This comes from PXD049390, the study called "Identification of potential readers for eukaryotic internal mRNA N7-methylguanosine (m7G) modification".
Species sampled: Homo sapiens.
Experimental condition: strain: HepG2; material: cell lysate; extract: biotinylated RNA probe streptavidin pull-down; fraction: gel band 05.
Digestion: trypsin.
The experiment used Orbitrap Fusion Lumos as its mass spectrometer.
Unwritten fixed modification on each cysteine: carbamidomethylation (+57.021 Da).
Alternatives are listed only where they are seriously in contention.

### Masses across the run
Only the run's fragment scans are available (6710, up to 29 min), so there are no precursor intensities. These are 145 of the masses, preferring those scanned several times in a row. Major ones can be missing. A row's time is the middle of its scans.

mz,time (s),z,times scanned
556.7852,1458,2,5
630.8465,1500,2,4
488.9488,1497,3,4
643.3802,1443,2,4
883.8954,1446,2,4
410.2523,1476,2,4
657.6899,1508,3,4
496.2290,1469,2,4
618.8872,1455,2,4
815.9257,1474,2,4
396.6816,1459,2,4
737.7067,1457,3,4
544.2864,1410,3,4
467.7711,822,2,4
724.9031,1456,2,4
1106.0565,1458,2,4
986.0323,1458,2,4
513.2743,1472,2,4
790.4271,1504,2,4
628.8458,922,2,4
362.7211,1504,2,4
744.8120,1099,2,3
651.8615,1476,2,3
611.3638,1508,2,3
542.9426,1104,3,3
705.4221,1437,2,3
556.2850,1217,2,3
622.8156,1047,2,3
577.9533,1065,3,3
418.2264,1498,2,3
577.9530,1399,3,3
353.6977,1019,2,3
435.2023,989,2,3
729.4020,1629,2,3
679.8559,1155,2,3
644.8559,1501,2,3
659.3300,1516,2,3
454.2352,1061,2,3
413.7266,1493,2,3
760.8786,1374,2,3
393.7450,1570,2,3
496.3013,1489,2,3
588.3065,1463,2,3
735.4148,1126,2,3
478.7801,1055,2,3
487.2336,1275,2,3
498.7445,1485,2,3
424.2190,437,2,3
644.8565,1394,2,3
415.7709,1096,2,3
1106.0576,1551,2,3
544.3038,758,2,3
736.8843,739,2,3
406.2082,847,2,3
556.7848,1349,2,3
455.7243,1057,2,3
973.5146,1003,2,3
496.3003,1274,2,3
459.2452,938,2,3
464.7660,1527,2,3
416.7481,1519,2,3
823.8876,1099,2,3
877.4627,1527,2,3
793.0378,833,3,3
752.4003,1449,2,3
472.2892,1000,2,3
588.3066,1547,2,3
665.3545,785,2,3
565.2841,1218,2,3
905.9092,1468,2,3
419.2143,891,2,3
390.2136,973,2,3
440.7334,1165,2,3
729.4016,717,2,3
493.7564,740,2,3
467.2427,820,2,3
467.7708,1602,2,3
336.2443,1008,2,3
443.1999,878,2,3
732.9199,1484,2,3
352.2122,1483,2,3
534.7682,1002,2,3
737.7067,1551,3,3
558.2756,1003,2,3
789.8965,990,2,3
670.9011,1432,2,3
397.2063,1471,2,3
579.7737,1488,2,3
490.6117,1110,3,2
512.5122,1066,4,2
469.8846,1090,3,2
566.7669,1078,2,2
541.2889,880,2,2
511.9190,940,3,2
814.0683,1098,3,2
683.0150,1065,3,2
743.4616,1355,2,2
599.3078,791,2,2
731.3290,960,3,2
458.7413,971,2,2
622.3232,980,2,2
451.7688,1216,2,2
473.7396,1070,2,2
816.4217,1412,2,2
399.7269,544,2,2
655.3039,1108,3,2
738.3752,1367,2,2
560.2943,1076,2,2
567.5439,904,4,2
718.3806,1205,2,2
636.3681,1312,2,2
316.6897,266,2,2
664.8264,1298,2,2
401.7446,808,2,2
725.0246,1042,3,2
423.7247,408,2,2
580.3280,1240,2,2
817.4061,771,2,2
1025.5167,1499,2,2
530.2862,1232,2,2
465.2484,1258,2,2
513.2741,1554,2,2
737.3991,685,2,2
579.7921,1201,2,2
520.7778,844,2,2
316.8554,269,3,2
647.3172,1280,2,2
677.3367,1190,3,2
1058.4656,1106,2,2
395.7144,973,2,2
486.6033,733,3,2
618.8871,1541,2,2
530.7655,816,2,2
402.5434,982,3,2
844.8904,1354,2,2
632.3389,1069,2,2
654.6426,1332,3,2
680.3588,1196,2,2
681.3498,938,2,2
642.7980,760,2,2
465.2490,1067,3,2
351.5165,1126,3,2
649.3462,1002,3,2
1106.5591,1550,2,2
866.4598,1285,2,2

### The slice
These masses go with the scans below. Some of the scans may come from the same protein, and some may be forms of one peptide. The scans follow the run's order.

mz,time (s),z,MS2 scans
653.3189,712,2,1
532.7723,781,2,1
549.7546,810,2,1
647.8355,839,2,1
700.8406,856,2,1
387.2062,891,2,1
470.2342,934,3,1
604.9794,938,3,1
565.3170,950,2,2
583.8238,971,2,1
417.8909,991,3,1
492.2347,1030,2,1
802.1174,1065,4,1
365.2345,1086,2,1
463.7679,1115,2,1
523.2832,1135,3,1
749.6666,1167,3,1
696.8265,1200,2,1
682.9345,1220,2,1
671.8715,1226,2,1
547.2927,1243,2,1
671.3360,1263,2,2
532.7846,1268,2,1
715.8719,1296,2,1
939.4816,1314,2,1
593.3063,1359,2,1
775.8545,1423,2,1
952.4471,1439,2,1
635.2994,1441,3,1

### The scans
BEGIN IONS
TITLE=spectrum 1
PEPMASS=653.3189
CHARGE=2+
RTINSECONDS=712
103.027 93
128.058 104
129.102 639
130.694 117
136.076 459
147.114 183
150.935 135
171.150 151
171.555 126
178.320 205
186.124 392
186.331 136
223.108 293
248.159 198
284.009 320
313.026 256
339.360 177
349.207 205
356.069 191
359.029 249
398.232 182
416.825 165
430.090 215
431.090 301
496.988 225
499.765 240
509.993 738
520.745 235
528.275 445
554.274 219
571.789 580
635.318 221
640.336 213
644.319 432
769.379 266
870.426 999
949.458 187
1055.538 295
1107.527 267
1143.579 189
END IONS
What it could be:
- YSGKTEYQTTK | 99%
Annotated peaks: 129.10 [y1-H2O], 136.08 [Y immonium], 147.11 [y1], 186.12 [int. GK], 223.11 [a2], 248.16 [y2], 349.21 [y3], 499.77 [y8++], 520.75 [b9-H2O++], 528.28 [y9++], 571.79 [y10++], 640.34 [y5], 644.32 [precursor-H2O++], 769.38 [y6], 870.43 [y7], 1055.54 [y9]

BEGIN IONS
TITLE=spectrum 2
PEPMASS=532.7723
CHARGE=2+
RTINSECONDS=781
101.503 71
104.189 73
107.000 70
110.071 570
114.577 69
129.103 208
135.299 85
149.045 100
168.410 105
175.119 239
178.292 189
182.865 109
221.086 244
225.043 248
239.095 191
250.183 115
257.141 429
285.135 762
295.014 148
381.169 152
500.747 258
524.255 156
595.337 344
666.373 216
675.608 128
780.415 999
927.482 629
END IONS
What it could be:
- HFNAPSHVR | 99%
Annotated peaks: 110.07 [H immonium], 175.12 [y1], 257.14 [a2], 285.14 [b2], 381.17 [b3-H2O], 524.26 [precursor-NH3++], 595.34 [y5], 666.37 [y6], 780.42 [y7], 927.48 [y8]

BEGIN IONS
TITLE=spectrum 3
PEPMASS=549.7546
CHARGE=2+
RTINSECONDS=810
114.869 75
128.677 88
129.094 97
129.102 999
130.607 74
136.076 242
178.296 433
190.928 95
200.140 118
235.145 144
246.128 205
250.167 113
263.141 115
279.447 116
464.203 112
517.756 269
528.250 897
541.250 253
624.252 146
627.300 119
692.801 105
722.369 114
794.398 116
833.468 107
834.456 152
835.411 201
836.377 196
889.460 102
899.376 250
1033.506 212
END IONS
What it could be:
- KACSSKM(+15.99)DR | 60%
Annotated peaks: 200.14 [b2], 517.76 [precursor-CH4SO++], 541.25 [precursor-NH3++], 899.38 [y7]

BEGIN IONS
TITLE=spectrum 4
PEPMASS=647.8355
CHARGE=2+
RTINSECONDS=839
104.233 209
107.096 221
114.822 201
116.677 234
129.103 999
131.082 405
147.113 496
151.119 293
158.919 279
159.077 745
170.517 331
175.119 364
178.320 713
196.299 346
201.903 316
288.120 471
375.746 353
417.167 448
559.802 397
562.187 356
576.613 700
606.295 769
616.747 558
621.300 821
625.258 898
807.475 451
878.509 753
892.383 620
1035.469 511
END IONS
What it could be:
- SAEEAYKQQIK | 99%
Annotated peaks: 129.10 [y1-H2O], 131.08 [a2], 147.11 [y1], 159.08 [b2], 288.12 [b3], 417.17 [b4], 559.80 [y9-H2O++], 807.48 [y6], 878.51 [y7], 1035.47 [b9]

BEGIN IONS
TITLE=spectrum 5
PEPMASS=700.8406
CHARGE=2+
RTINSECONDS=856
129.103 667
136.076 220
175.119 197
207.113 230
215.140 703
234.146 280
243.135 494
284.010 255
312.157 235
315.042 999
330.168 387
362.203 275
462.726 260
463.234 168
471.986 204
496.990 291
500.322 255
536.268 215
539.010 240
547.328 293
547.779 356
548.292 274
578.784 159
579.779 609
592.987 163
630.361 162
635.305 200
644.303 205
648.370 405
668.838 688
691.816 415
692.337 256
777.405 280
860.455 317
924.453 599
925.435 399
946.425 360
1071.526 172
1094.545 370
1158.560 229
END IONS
What it could be:
- LESFM(+15.99)ETGKGASK | 99%
Annotated peaks: 129.10 [y1-H2O], 215.14 [a2], 234.15 [y2], 243.14 [b2], 312.16 [b3-H2O], 330.17 [b3], 362.20 [y4], 462.73 [y9++], 536.27 [y10++], 547.33 [y6], 547.78 [y11-CH4SO++], 579.78 [y11++], 630.36 [y7-H2O], 635.31 [y12-H2O++], 644.30 [y12++], 648.37 [y7], 692.34 [precursor-NH3++], 777.41 [y8], 860.46 [y9-CH4SO], 924.45 [y9], 1071.53 [y10], 1158.56 [y11]

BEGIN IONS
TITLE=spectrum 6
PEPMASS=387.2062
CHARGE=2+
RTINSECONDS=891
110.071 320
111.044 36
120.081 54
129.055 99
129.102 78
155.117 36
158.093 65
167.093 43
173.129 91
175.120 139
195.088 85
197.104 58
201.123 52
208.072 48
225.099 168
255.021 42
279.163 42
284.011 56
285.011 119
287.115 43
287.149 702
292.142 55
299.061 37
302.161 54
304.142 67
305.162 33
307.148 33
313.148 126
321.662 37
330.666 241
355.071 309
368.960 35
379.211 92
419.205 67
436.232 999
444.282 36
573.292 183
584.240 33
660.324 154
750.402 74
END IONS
What it could be:
- LSHGGFR | 99%
Annotated peaks: 110.07 [H immonium], 120.08 [F immonium], 158.09 [y1-NH3], 167.09 [int. HG-CO], 173.13 [a2], 175.12 [y1], 195.09 [int. HG], 197.10 [int. SH-CO], 201.12 [b2], 225.10 [int. SH], 287.15 [y5++], 305.16 [y2-NH3], 321.66 [y6-H2O++], 330.67 [y6++], 379.21 [y3], 419.21 [y4-NH3], 436.23 [y4], 573.29 [y5], 660.32 [y6]

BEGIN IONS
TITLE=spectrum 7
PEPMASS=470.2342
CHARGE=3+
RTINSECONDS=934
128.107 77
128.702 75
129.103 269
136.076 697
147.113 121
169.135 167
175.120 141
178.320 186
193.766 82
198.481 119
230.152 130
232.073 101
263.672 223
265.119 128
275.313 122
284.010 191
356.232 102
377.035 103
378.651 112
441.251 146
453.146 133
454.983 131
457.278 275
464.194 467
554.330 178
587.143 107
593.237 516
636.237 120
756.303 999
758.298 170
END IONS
What it could be:
- TKNIPVYECER | 99%
Annotated peaks: 136.08 [Y immonium], 175.12 [y1], 230.15 [b2], 356.23 [int. KNI], 378.65 [y5++], 453.15 [int. YEC], 457.28 [b4], 464.19 [y3], 554.33 [b5], 593.24 [y4], 756.30 [y5]

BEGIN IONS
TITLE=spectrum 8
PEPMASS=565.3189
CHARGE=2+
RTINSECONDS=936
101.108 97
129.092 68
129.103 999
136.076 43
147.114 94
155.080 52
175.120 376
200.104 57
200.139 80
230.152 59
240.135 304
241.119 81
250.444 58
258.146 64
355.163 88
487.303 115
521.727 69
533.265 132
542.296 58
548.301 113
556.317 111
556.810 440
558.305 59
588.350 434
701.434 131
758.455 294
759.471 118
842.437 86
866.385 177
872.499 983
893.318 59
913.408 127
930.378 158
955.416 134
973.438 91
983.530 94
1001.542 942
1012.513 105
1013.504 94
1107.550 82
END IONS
What it could be:
- KENGITQALR | 99%
Annotated peaks: 101.11 [a1], 175.12 [y1], 200.10 [int. QA], 230.15 [a2], 240.14 [b2-H2O], 241.12 [b2-NH3], 258.15 [b2], 355.16 [b3-NH3], 487.30 [y4], 542.30 [b5], 556.32 [precursor-H2O++], 556.81 [precursor-NH3++], 588.35 [y5], 701.43 [y6], 758.46 [y7], 842.44 [b8], 872.50 [y8], 983.53 [y9-H2O], 1001.54 [y9]

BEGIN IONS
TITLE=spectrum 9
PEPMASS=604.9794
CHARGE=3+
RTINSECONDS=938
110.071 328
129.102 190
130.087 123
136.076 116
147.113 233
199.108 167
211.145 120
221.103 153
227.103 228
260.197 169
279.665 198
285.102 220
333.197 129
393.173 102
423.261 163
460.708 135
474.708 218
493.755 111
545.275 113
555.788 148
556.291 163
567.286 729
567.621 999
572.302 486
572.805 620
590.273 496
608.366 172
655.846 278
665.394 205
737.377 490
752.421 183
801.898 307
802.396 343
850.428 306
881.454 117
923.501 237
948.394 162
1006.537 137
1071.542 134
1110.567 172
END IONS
What it could be:
- LPEYTVTQESGPAHRK | 99%
Annotated peaks: 110.07 [H immonium], 129.10 [y1-H2O], 130.09 [y1-NH3], 136.08 [Y immonium], 147.11 [y1], 211.15 [b2], 333.20 [y6++], 555.79 [y10++], 556.29 [y10++ 13C], 567.29 [y15+++], 567.62 [y15+++ 13C], 608.37 [y5], 655.85 [y12++], 665.39 [y6], 737.38 [y13++], 752.42 [y7], 801.90 [y14++], 802.40 [y14++ 13C], 850.43 [y15++], 881.45 [y8], 1110.57 [y10]

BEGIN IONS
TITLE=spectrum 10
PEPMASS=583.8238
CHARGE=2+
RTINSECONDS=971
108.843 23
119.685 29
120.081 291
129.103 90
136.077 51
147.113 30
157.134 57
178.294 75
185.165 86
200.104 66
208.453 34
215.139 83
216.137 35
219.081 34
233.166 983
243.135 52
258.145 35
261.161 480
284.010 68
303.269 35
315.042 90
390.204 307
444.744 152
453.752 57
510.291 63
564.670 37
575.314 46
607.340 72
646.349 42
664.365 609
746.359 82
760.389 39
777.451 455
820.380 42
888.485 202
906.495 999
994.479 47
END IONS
What it could be:
- FIEIGSGTSKK | 99%
Annotated peaks: 120.08 [F immonium], 129.10 [y1-H2O], 147.11 [y1], 215.14 [int. IE-CO], 216.14 [int. SK], 233.17 [a2], 243.14 [int. IE], 258.15 [int. IGS], 261.16 [b2], 390.20 [b3], 444.74 [y9-H2O++], 453.75 [y9++], 510.29 [y10++], 575.31 [precursor-NH3++], 607.34 [y6], 646.35 [y7-H2O], 664.37 [y7], 777.45 [y8], 888.49 [y9-H2O], 906.50 [y9]

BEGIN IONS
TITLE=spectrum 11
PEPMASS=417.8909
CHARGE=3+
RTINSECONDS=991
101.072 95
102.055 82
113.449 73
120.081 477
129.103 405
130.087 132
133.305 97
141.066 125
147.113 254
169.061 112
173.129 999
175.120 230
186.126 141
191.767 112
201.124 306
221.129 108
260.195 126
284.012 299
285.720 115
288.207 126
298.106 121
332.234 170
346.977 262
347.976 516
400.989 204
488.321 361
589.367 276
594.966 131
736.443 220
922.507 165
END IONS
What it could be:
- TVEGEFTGVGKK | 99%
Annotated peaks: 102.06 [E immonium], 120.08 [F immonium], 129.10 [y1-H2O], 130.09 [y1-NH3], 147.11 [y1], 173.13 [a2], 186.13 [int. GK], 201.12 [b2], 332.23 [y3], 488.32 [y5], 589.37 [y6], 736.44 [y7], 922.51 [y9]

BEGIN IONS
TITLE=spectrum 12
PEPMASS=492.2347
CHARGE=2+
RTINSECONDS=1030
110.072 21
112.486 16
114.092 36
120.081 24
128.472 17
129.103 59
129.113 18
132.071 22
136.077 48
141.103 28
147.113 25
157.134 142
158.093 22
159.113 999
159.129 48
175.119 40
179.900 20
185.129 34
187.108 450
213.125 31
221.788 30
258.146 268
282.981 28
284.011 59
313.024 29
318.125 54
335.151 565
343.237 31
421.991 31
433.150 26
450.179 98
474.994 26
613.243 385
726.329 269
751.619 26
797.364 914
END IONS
What it could be:
- SVALYDCR | 99%
Annotated peaks: 129.11 [R immonium], 136.08 [Y immonium], 157.13 [int. AL-CO], 158.09 [y1-NH3], 159.11 [a2], 175.12 [y1], 185.13 [int. AL], 187.11 [b2], 258.15 [b3], 318.13 [y2-NH3], 335.15 [y2], 433.15 [y3-NH3], 450.18 [y3], 613.24 [y4], 726.33 [y5], 797.36 [y6]

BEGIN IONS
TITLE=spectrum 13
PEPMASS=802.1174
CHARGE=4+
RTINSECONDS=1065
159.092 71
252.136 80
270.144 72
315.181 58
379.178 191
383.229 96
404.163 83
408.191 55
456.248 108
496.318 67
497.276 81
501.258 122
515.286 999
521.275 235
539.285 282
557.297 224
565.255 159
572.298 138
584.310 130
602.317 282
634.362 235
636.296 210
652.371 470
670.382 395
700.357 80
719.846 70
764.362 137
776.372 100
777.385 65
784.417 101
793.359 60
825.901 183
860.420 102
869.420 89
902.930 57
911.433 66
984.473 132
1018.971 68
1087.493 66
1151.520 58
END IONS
What it could be:
- ACATKPEELSVHNNVSTQSN(+0.98)GSQQAWGM(+15.99)R isolated at M+1 | 65%
- ACATKPEELSVHNNVSTQ(+0.98)SNGSQQAWGM(+15.99)R isolated at M+1 | 15%
Annotated peaks (first sequence): 159.09 [W immonium], 315.18 [y3-CH4SO], 379.18 [y3], 404.16 [b4], 456.25 [int. TKPE], 501.26 [y4-CH4SO], 565.26 [y4], 572.30 [y5-CH4SO], 636.30 [y5], 700.36 [y6-CH4SO], 764.36 [y6], 776.37 [b14++], 825.90 [b15++], 860.42 [b16-H2O++], 869.42 [b16++], 911.43 [b17-NH3++], 1018.97 [b19-NH3++], 1087.49 [y10-CH4SO]

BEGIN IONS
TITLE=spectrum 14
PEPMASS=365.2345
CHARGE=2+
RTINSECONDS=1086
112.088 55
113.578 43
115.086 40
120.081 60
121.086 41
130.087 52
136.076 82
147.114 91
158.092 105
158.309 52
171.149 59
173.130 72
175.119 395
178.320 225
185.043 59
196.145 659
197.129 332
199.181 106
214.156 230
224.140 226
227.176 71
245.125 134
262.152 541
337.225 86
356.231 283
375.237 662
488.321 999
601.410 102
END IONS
What it could be: unidentified

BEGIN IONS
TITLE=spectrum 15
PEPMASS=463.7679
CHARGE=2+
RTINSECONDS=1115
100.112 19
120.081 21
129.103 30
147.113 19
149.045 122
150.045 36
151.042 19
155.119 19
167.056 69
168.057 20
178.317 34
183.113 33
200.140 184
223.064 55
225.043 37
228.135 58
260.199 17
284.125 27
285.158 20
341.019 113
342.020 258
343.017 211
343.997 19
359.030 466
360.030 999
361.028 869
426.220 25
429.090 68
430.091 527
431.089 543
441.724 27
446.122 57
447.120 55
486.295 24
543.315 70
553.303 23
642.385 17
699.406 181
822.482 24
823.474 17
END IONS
What it could be:
- NLGVGPELK | 90%
Annotated peaks: 129.10 [y1-H2O], 147.11 [y1], 200.14 [a2], 228.14 [b2], 260.20 [y2], 285.16 [b3], 486.30 [y4], 543.32 [y5], 642.39 [y6], 699.41 [y7]

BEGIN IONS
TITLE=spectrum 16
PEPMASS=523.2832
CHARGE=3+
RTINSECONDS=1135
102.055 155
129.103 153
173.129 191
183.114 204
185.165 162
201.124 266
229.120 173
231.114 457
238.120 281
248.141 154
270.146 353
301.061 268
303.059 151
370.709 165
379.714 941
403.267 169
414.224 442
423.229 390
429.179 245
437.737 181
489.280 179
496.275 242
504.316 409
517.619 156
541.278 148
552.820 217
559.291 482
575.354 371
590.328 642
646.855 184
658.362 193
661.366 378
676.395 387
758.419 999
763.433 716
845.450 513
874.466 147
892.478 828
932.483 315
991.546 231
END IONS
What it could be:
- QFSTLVESTATAGKK | 99%
Annotated peaks: 102.06 [E immonium], 129.10 [y1-H2O], 248.14 [a2], 403.27 [y4], 437.74 [y9-H2O++], 496.28 [y10++], 504.32 [y5], 552.82 [y11++], 559.29 [b5-H2O], 575.35 [y6], 646.86 [y13++], 658.36 [b6-H2O], 676.40 [y7], 763.43 [y8], 874.47 [y9-H2O], 892.48 [y9], 991.55 [y10]
Another precursor seems to contribute: LSSPATLNSR/2 at m/z 523.29, with 201.12 [b2], 489.28 [y4], 590.33 [y5], 661.37 [y6], 758.42 [y7], 845.45 [y8], 932.48 [y9]

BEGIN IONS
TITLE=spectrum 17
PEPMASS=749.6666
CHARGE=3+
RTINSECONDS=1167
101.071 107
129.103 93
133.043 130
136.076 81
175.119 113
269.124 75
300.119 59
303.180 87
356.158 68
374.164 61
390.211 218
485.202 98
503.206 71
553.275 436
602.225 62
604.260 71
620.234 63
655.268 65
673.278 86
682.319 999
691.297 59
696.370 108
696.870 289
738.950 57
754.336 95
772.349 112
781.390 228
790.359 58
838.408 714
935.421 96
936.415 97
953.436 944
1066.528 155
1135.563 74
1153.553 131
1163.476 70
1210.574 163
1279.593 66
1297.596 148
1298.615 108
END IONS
What it could be:
- ASQSETSVCSGSLDGVEYSQR | 99%
Annotated peaks: 101.07 [Q immonium], 133.04 [C(cam) immonium], 136.08 [Y immonium], 175.12 [y1], 269.12 [b3-H2O], 303.18 [y2], 356.16 [b4-H2O], 374.16 [b4], 390.21 [y3], 485.20 [b5-H2O], 503.21 [b5], 553.28 [y4], 604.26 [b6], 673.28 [b7-H2O], 682.32 [y5], 691.30 [b7], 772.35 [b8-H2O], 781.39 [y6], 790.36 [b8], 838.41 [y7], 935.42 [y8-H2O], 936.42 [y8-NH3], 953.44 [y8], 1066.53 [y9], 1153.55 [y10], 1163.48 [b12-H2O], 1210.57 [y11], 1279.59 [y12-H2O], 1297.60 [y12]

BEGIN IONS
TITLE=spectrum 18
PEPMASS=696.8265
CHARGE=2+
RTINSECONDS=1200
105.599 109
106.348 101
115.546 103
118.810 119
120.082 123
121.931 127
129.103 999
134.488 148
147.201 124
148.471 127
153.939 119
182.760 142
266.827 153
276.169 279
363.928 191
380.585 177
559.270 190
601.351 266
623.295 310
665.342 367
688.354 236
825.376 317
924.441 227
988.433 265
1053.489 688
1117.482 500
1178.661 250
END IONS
What it could be:
- FKEYCPM(+15.99)VFR | 99%
Annotated peaks: 120.08 [F immonium], 276.17 [b2], 623.30 [y9++], 665.34 [y5], 825.38 [b6], 924.44 [y7-CH4SO], 988.43 [y7], 1117.48 [y8]

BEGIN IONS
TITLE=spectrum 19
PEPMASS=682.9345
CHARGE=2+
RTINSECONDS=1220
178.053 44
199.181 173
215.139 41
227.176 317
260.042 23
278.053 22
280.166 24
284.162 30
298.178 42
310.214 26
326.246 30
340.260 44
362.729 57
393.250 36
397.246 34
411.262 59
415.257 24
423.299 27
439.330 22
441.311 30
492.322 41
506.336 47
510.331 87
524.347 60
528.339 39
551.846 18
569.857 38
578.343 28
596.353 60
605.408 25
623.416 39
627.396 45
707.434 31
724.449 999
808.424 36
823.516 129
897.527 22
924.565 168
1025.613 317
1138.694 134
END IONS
What it could be:
- ILITTVPPNLRK | 99%
Annotated peaks: 199.18 [a2], 215.14 [int. IT], 227.18 [b2], 280.17 [int. TVP-H2O], 298.18 [int. TVP], 340.26 [b3], 362.73 [y6++], 415.26 [int. ITTV], 423.30 [b4-H2O], 441.31 [b4], 524.35 [b5-H2O], 569.86 [y10++], 578.34 [int. PPNLR], 623.42 [b6-H2O], 627.40 [y5], 724.45 [y6], 823.52 [y7], 924.57 [y8], 1025.61 [y9], 1138.69 [y10]

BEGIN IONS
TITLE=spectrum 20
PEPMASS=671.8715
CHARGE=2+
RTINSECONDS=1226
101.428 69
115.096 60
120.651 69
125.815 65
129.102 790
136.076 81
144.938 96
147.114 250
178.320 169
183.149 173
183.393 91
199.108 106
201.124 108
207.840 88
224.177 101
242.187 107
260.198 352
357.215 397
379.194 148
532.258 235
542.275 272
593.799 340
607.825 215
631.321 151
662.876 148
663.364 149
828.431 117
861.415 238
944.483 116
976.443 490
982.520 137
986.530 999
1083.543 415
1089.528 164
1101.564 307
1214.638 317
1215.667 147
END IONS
What it could be:
- KLDPELHLDIK plus a sodium ion in place of a proton (+21.982 Da), site not determined | 90%
Annotated peaks: 129.10 [y1-H2O], 147.11 [y1], 224.18 [b2-H2O], 242.19 [b2], 260.20 [y2], 357.22 [b3], 542.28 [b9++], 607.83 [y10++], 663.36 [precursor-NH3++], 986.53 [y8], 1083.54 [b9], 1101.56 [y9], 1214.64 [y10]

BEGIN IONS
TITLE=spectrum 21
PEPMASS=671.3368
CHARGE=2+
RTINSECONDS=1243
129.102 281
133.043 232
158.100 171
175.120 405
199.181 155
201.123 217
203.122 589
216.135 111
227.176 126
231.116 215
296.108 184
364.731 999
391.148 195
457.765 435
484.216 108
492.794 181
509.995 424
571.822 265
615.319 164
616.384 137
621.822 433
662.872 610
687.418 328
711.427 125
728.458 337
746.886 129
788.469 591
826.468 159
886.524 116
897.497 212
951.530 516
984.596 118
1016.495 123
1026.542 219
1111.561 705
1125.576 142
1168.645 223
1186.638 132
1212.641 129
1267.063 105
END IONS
What it could be:
- MVCYTAQTLVR | 99%
Annotated peaks: 133.04 [C(cam) immonium], 175.12 [y1], 203.12 [a2], 231.12 [b2], 391.15 [b3], 616.38 [y5], 687.42 [y6], 788.47 [y7], 951.53 [y8], 1111.56 [y9]

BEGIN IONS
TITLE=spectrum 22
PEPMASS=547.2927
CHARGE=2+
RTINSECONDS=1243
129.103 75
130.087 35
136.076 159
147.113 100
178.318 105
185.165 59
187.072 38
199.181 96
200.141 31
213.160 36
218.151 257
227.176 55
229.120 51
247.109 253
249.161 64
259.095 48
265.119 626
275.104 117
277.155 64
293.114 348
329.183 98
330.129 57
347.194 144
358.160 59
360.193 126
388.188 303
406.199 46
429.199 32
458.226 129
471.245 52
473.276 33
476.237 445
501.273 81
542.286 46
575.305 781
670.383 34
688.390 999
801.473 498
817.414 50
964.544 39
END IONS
What it could be:
- EYILVEEAK | 99%
Annotated peaks: 129.10 [y1-H2O], 130.09 [y1-NH3], 136.08 [Y immonium], 147.11 [y1], 185.17 [int. LV-CO], 199.18 [int. IL-CO], 200.14 [y2-H2O], 213.16 [int. LV], 218.15 [y2], 227.18 [int. IL], 229.12 [int. VE], 249.16 [int. YI-CO], 259.10 [int. EE], 265.12 [a2], 275.10 [b2-H2O], 277.16 [int. YI], 293.11 [b2], 329.18 [y3-H2O], 330.13 [int. EEA], 347.19 [y3], 358.16 [int. VEE], 388.19 [b3-H2O], 406.20 [b3], 429.20 [int. VEEA], 458.23 [y4-H2O], 471.25 [int. LVEE], 476.24 [y4], 501.27 [b4-H2O], 575.31 [y5], 670.38 [y6-H2O], 688.39 [y6], 801.47 [y7], 964.54 [y8]

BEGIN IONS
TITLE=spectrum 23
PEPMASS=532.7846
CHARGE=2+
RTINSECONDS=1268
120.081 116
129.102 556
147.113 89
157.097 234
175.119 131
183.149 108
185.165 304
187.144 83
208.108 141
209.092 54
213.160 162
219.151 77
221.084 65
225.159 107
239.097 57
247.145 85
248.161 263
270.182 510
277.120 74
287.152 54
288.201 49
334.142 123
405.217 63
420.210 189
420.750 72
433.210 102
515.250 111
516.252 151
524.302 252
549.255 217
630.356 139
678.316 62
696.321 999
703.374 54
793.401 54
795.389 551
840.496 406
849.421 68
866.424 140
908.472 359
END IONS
What it could be:
- GVLVFEGDTK | 99%
Annotated peaks: 120.08 [F immonium], 129.10 [a2], 147.11 [y1], 157.10 [b2], 185.17 [int. VL-CO], 213.16 [int. VL], 219.15 [int. VF-CO], 247.15 [int. VF], 248.16 [y2], 270.18 [b3], 277.12 [int. FE], 334.14 [int. FEG], 420.21 [y4], 433.21 [int. VFEG], 549.26 [y5], 678.32 [y6-H2O], 696.32 [y6], 795.39 [y7], 908.47 [y8]

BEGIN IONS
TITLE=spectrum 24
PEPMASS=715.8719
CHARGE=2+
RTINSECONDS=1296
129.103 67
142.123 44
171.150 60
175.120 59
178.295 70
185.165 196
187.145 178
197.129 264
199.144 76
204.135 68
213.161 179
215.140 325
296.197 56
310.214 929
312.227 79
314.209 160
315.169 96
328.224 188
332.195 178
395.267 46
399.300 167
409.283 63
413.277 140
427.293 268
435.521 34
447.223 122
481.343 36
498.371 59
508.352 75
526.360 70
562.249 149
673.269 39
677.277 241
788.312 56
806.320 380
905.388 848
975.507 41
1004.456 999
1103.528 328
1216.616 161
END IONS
What it could be:
- LTLVVVEDDDQGK | 99%
Annotated peaks: 129.10 [y1-H2O], 171.15 [int. VV-CO], 185.17 [int. LV-CO], 187.15 [a2], 197.13 [b2-H2O], 199.14 [int. VV], 204.14 [y2], 213.16 [int. LV], 215.14 [b2], 296.20 [int. TLV-H2O], 310.21 [b3-H2O], 312.23 [int. LVV], 314.21 [int. TLV], 315.17 [y3-NH3], 328.22 [b3], 332.20 [y3], 399.30 [a4], 409.28 [b4-H2O], 413.28 [int. TLVV], 427.29 [b4], 447.22 [y4], 508.35 [b5-H2O], 526.36 [b5], 562.25 [y5], 677.28 [y6], 788.31 [y7-H2O], 806.32 [y7], 905.39 [y8], 1004.46 [y9], 1103.53 [y10], 1216.62 [y11]

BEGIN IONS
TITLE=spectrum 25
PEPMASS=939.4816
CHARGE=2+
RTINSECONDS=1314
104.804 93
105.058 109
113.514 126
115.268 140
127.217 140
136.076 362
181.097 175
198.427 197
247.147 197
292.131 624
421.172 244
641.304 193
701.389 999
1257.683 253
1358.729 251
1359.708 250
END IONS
What it could be:
- YQEVTNTDLIPN(+0.98)TQIK | 45%
- YQEVTNTDLIPNTQ(+0.98)IK | 40%
Too few site-determining ions to place the modification firmly.
Annotated peaks (first sequence): 136.08 [Y immonium], 292.13 [b2], 421.17 [b3], 701.39 [y6], 1257.68 [y11], 1358.73 [y12]

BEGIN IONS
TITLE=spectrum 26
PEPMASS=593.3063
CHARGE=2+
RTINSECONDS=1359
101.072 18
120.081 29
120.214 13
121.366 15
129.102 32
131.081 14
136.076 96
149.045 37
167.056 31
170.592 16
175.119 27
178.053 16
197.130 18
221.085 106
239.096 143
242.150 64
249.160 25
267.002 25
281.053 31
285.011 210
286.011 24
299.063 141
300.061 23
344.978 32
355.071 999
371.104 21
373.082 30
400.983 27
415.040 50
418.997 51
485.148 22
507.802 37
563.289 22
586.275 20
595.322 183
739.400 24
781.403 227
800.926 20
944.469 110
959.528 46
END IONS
What it could be:
- AGLYWGYTVR | 90%
Annotated peaks: 101.07 [a2], 136.08 [Y immonium], 175.12 [y1], 242.15 [b3], 595.32 [y5], 781.40 [y6], 944.47 [y7]

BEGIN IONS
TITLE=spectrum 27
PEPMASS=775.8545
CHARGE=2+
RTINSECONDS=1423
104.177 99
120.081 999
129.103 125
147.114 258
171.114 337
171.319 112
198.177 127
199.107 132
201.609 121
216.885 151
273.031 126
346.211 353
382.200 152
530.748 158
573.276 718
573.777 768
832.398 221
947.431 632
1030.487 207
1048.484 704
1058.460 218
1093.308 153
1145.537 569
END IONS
What it could be:
- (-17.03)-QFFPTDEDEIGAAK | 90%
Annotated peaks: 120.08 [F immonium], 129.10 [y1-H2O], 147.11 [y1], 171.11 [int. IG], 199.11 [int. PT], 346.21 [y4], 573.28 [y11++], 573.78 [y11++ 13C], 832.40 [y8], 947.43 [y9], 1030.49 [y10-H2O], 1048.48 [y10], 1145.54 [y11]

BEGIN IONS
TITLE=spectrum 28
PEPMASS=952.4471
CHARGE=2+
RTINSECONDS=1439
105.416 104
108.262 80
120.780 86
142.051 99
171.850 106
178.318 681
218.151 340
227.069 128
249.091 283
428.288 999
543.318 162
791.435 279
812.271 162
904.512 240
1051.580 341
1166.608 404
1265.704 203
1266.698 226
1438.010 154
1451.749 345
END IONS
What it could be:
- M(+15.99)TGM(+15.99)GEVDFLTFDPIAK | 99%
Annotated peaks: 218.15 [y2], 249.09 [b2], 428.29 [y4], 543.32 [y5], 791.44 [y7], 904.51 [y8], 1051.58 [y9], 1166.61 [y10], 1451.75 [y13]

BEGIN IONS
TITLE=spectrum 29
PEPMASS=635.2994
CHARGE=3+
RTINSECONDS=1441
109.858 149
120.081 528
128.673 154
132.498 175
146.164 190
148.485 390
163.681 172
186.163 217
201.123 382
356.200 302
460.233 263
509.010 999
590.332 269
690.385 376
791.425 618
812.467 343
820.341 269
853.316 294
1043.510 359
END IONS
What it could be:
- M(+15.99)TGM(+15.99)GEVDFLTFDPIAK | 60%
Annotated peaks: 120.08 [F immonium], 201.12 [y2-NH3], 690.39 [y6], 791.43 [y7], 853.32 [b8]

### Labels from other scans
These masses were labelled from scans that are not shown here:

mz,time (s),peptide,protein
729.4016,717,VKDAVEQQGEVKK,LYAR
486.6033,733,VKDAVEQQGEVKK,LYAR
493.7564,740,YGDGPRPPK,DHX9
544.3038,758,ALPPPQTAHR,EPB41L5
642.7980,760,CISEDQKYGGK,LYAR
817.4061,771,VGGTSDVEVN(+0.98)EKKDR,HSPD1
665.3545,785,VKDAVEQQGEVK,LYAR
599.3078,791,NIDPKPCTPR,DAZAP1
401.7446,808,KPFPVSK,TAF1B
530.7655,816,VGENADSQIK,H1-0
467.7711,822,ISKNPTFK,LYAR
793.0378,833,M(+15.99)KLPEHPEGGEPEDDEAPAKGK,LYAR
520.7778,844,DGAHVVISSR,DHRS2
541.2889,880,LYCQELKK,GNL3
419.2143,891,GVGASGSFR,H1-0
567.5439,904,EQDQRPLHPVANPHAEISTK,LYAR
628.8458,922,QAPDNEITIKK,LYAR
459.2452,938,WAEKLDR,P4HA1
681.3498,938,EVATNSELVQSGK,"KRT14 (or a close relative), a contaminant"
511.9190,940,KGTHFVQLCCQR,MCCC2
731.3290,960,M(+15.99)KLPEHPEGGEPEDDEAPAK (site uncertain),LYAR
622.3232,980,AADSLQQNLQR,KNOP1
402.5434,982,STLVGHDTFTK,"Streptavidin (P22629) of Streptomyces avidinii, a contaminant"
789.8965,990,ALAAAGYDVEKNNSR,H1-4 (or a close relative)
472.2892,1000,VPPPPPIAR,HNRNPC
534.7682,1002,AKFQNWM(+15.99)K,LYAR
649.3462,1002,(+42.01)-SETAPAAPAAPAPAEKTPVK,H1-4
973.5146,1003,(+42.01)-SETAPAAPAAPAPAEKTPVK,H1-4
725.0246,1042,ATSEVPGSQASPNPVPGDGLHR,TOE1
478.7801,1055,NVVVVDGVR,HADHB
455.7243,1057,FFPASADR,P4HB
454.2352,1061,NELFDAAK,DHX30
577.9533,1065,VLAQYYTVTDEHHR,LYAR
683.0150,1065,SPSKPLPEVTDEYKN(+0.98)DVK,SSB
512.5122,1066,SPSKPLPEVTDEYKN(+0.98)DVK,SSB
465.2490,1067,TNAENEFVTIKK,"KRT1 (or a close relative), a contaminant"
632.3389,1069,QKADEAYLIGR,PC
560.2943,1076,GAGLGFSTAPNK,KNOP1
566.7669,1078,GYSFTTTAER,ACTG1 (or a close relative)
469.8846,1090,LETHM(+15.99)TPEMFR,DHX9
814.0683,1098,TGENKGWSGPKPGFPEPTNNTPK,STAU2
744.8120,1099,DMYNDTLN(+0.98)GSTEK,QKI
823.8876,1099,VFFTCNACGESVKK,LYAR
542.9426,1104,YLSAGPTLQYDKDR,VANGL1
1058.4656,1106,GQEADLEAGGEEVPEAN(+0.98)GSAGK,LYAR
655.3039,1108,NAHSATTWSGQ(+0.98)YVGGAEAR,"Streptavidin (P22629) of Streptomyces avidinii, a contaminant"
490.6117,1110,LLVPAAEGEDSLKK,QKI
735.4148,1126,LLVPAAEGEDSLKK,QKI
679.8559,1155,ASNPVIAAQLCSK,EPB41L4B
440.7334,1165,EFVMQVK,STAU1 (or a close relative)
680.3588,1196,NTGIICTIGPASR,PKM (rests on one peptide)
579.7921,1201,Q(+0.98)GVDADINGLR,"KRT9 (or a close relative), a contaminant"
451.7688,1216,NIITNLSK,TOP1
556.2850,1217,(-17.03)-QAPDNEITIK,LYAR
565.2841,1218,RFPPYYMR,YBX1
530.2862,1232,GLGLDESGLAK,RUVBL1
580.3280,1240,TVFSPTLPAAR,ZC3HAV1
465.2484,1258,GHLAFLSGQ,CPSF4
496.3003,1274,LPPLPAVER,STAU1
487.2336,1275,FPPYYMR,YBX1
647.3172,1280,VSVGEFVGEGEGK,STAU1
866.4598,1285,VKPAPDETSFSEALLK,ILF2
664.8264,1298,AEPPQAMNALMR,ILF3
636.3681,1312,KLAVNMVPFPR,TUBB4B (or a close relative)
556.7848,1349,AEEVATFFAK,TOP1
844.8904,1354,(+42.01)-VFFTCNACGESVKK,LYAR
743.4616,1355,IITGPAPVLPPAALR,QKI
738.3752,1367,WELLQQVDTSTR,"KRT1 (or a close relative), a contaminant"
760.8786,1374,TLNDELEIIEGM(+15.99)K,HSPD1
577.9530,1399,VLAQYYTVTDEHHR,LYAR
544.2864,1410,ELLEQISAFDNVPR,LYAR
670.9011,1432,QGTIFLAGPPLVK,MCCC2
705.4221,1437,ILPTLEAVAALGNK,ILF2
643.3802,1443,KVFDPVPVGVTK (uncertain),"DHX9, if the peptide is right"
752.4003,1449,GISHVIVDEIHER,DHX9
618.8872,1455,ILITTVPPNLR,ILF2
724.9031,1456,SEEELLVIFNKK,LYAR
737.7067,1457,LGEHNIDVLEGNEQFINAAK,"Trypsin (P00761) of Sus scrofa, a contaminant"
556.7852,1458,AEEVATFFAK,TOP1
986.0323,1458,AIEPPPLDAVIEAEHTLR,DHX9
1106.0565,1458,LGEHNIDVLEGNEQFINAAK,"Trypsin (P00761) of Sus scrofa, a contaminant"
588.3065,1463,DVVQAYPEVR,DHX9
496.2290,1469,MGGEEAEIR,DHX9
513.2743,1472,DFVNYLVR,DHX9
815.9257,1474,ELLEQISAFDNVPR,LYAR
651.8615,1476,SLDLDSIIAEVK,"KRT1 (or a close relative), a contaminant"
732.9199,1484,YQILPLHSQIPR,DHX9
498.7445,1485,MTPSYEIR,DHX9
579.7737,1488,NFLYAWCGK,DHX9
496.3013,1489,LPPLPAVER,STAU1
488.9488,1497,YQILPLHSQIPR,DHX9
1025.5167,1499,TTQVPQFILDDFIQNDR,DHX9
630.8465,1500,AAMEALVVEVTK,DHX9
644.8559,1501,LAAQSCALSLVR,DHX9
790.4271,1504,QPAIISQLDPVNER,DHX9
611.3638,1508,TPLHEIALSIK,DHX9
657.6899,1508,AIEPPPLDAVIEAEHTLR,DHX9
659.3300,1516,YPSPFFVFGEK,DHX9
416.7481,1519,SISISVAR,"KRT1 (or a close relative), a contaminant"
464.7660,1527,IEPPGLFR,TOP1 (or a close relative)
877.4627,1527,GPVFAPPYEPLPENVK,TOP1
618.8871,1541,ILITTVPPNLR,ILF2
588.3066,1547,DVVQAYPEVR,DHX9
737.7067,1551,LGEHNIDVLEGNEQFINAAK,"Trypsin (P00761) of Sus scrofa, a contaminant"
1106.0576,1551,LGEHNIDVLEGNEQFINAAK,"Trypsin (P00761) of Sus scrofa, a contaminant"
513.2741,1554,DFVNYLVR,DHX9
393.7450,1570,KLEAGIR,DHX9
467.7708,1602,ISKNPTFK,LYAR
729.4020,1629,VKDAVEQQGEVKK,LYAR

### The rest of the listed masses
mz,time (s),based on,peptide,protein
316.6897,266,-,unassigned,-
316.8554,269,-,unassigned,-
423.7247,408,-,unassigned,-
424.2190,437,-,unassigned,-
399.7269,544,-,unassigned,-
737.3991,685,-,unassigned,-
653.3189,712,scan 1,YSGKTEYQTTK,EPB41L5
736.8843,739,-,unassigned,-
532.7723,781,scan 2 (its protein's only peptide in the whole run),HFNAPSHVR,RPL26L1 (rests on one peptide)
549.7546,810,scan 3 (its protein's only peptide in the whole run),KACSSKM(+15.99)DR (uncertain),"ZNFX1, if the peptide is right (rests on one peptide)"
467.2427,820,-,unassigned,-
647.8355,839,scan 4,SAEEAYKQQIK,NKRF
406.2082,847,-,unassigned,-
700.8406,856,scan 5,LESFM(+15.99)ETGKGASK,PRKRA
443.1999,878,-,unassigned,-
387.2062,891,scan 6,LSHGGFR,ILF2
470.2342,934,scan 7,TKNIPVYECER,PRKRA
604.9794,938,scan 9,LPEYTVTQESGPAHRK,TARBP2
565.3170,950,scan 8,KENGITQALR,GPATCH4
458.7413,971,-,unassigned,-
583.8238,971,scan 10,FIEIGSGTSKK,TARBP2
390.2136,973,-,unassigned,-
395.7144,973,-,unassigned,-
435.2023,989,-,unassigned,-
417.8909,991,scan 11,TVEGEFTGVGKK,SPOUT1
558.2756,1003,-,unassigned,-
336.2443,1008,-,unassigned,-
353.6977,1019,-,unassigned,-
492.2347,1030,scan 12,SVALYDCR,PWP1
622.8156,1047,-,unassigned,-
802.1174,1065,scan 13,ACATKPEELSVHNNVSTQSN(+0.98)GSQQAWGM(+15.99)R isolated at M+1 (uncertain),EPB41L5
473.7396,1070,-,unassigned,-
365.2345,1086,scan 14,unassigned,-
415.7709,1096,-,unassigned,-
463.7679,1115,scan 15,NLGVGPELK,TAF1B
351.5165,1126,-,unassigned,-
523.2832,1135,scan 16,QFSTLVESTATAGKK,TAF1B
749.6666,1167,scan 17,ASQSETSVCSGSLDGVEYSQR,TAF1B
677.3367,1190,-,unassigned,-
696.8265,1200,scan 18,FKEYCPM(+15.99)VFR,PIP4K2A (or a close relative)
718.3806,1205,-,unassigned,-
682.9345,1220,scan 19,ILITTVPPNLRK,ILF2
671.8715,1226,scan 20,"KLDPELHLDIK plus a sodium ion in place of a proton (+21.982 Da), site not determined",ILF2
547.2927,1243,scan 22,EYILVEEAK,P4HA2
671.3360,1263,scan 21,MVCYTAQTLVR,ILF2
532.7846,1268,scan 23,GVLVFEGDTK,EPB41L5
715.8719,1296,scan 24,LTLVVVEDDDQGK,EPB41L5
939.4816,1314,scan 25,YQEVTNTDLIPN(+0.98)TQIK (site uncertain),TAF1B
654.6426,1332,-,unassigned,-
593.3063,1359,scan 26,AGLYWGYTVR,SPOUT1
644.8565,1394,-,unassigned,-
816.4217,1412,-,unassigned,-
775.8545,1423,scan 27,(-17.03)-QFFPTDEDEIGAAK,P4HA2
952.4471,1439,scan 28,M(+15.99)TGM(+15.99)GEVDFLTFDPIAK,TAF1B
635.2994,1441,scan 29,M(+15.99)TGM(+15.99)GEVDFLTFDPIAK (uncertain),"TAF1B, if the peptide is right"
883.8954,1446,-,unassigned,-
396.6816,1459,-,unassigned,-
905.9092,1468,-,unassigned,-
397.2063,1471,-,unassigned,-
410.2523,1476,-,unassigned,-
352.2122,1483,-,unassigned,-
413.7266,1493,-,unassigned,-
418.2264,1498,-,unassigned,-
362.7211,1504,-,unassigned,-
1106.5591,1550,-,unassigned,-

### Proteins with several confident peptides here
- Scans 1, 13, 23 and 24: 4 peptides of Band 4.1-like protein 5 (EPB41L5, Q9HCM4). These scans cover residues 253-262, 281-293, 347-357 and 384-412 of its 733 residues.
- Scans 5 and 7: 2 peptides of Interferon-inducible double-stranded RNA-dependent protein kinase activator A (PRKRA, O75569). These scans cover residues 46-56 and 165-177 of its 313 residues.
- Scans 6, 19, 20 and 21: 4 peptides of Interleukin enhancer-binding factor 2 (ILF2, Q12905). These scans cover residues 175-196, 309-319 and 321-327 of its 390 residues.
- Scans 9 and 10: 2 peptides of RISC-loading complex subunit TARBP2 (TARBP2, Q15633). These scans cover residues 175-190 and 201-211 of its 366 residues.
- Scans 11 and 26: 2 peptides of 28S rRNA (uridine-N(3))-methyltransferase (SPOUT1, Q5T280). These scans cover residues 124-135 and 256-265 of its 376 residues.
- Scans 15, 16, 17, 25 and 28: 5 peptides of TATA box-binding protein-associated factor RNA polymerase I subunit B (TAF1B, Q53T94). These scans cover residues 41-56, 93-101, 181-201, 331-347 and 456-470 of its 588 residues. Scan 29 may belong here too.
- Scans 22 and 27: 2 peptides of Prolyl 4-hydroxylase subunit alpha-2 (P4HA2, O15460). These scans cover residues 46-54 and 121-134 of its 535 residues.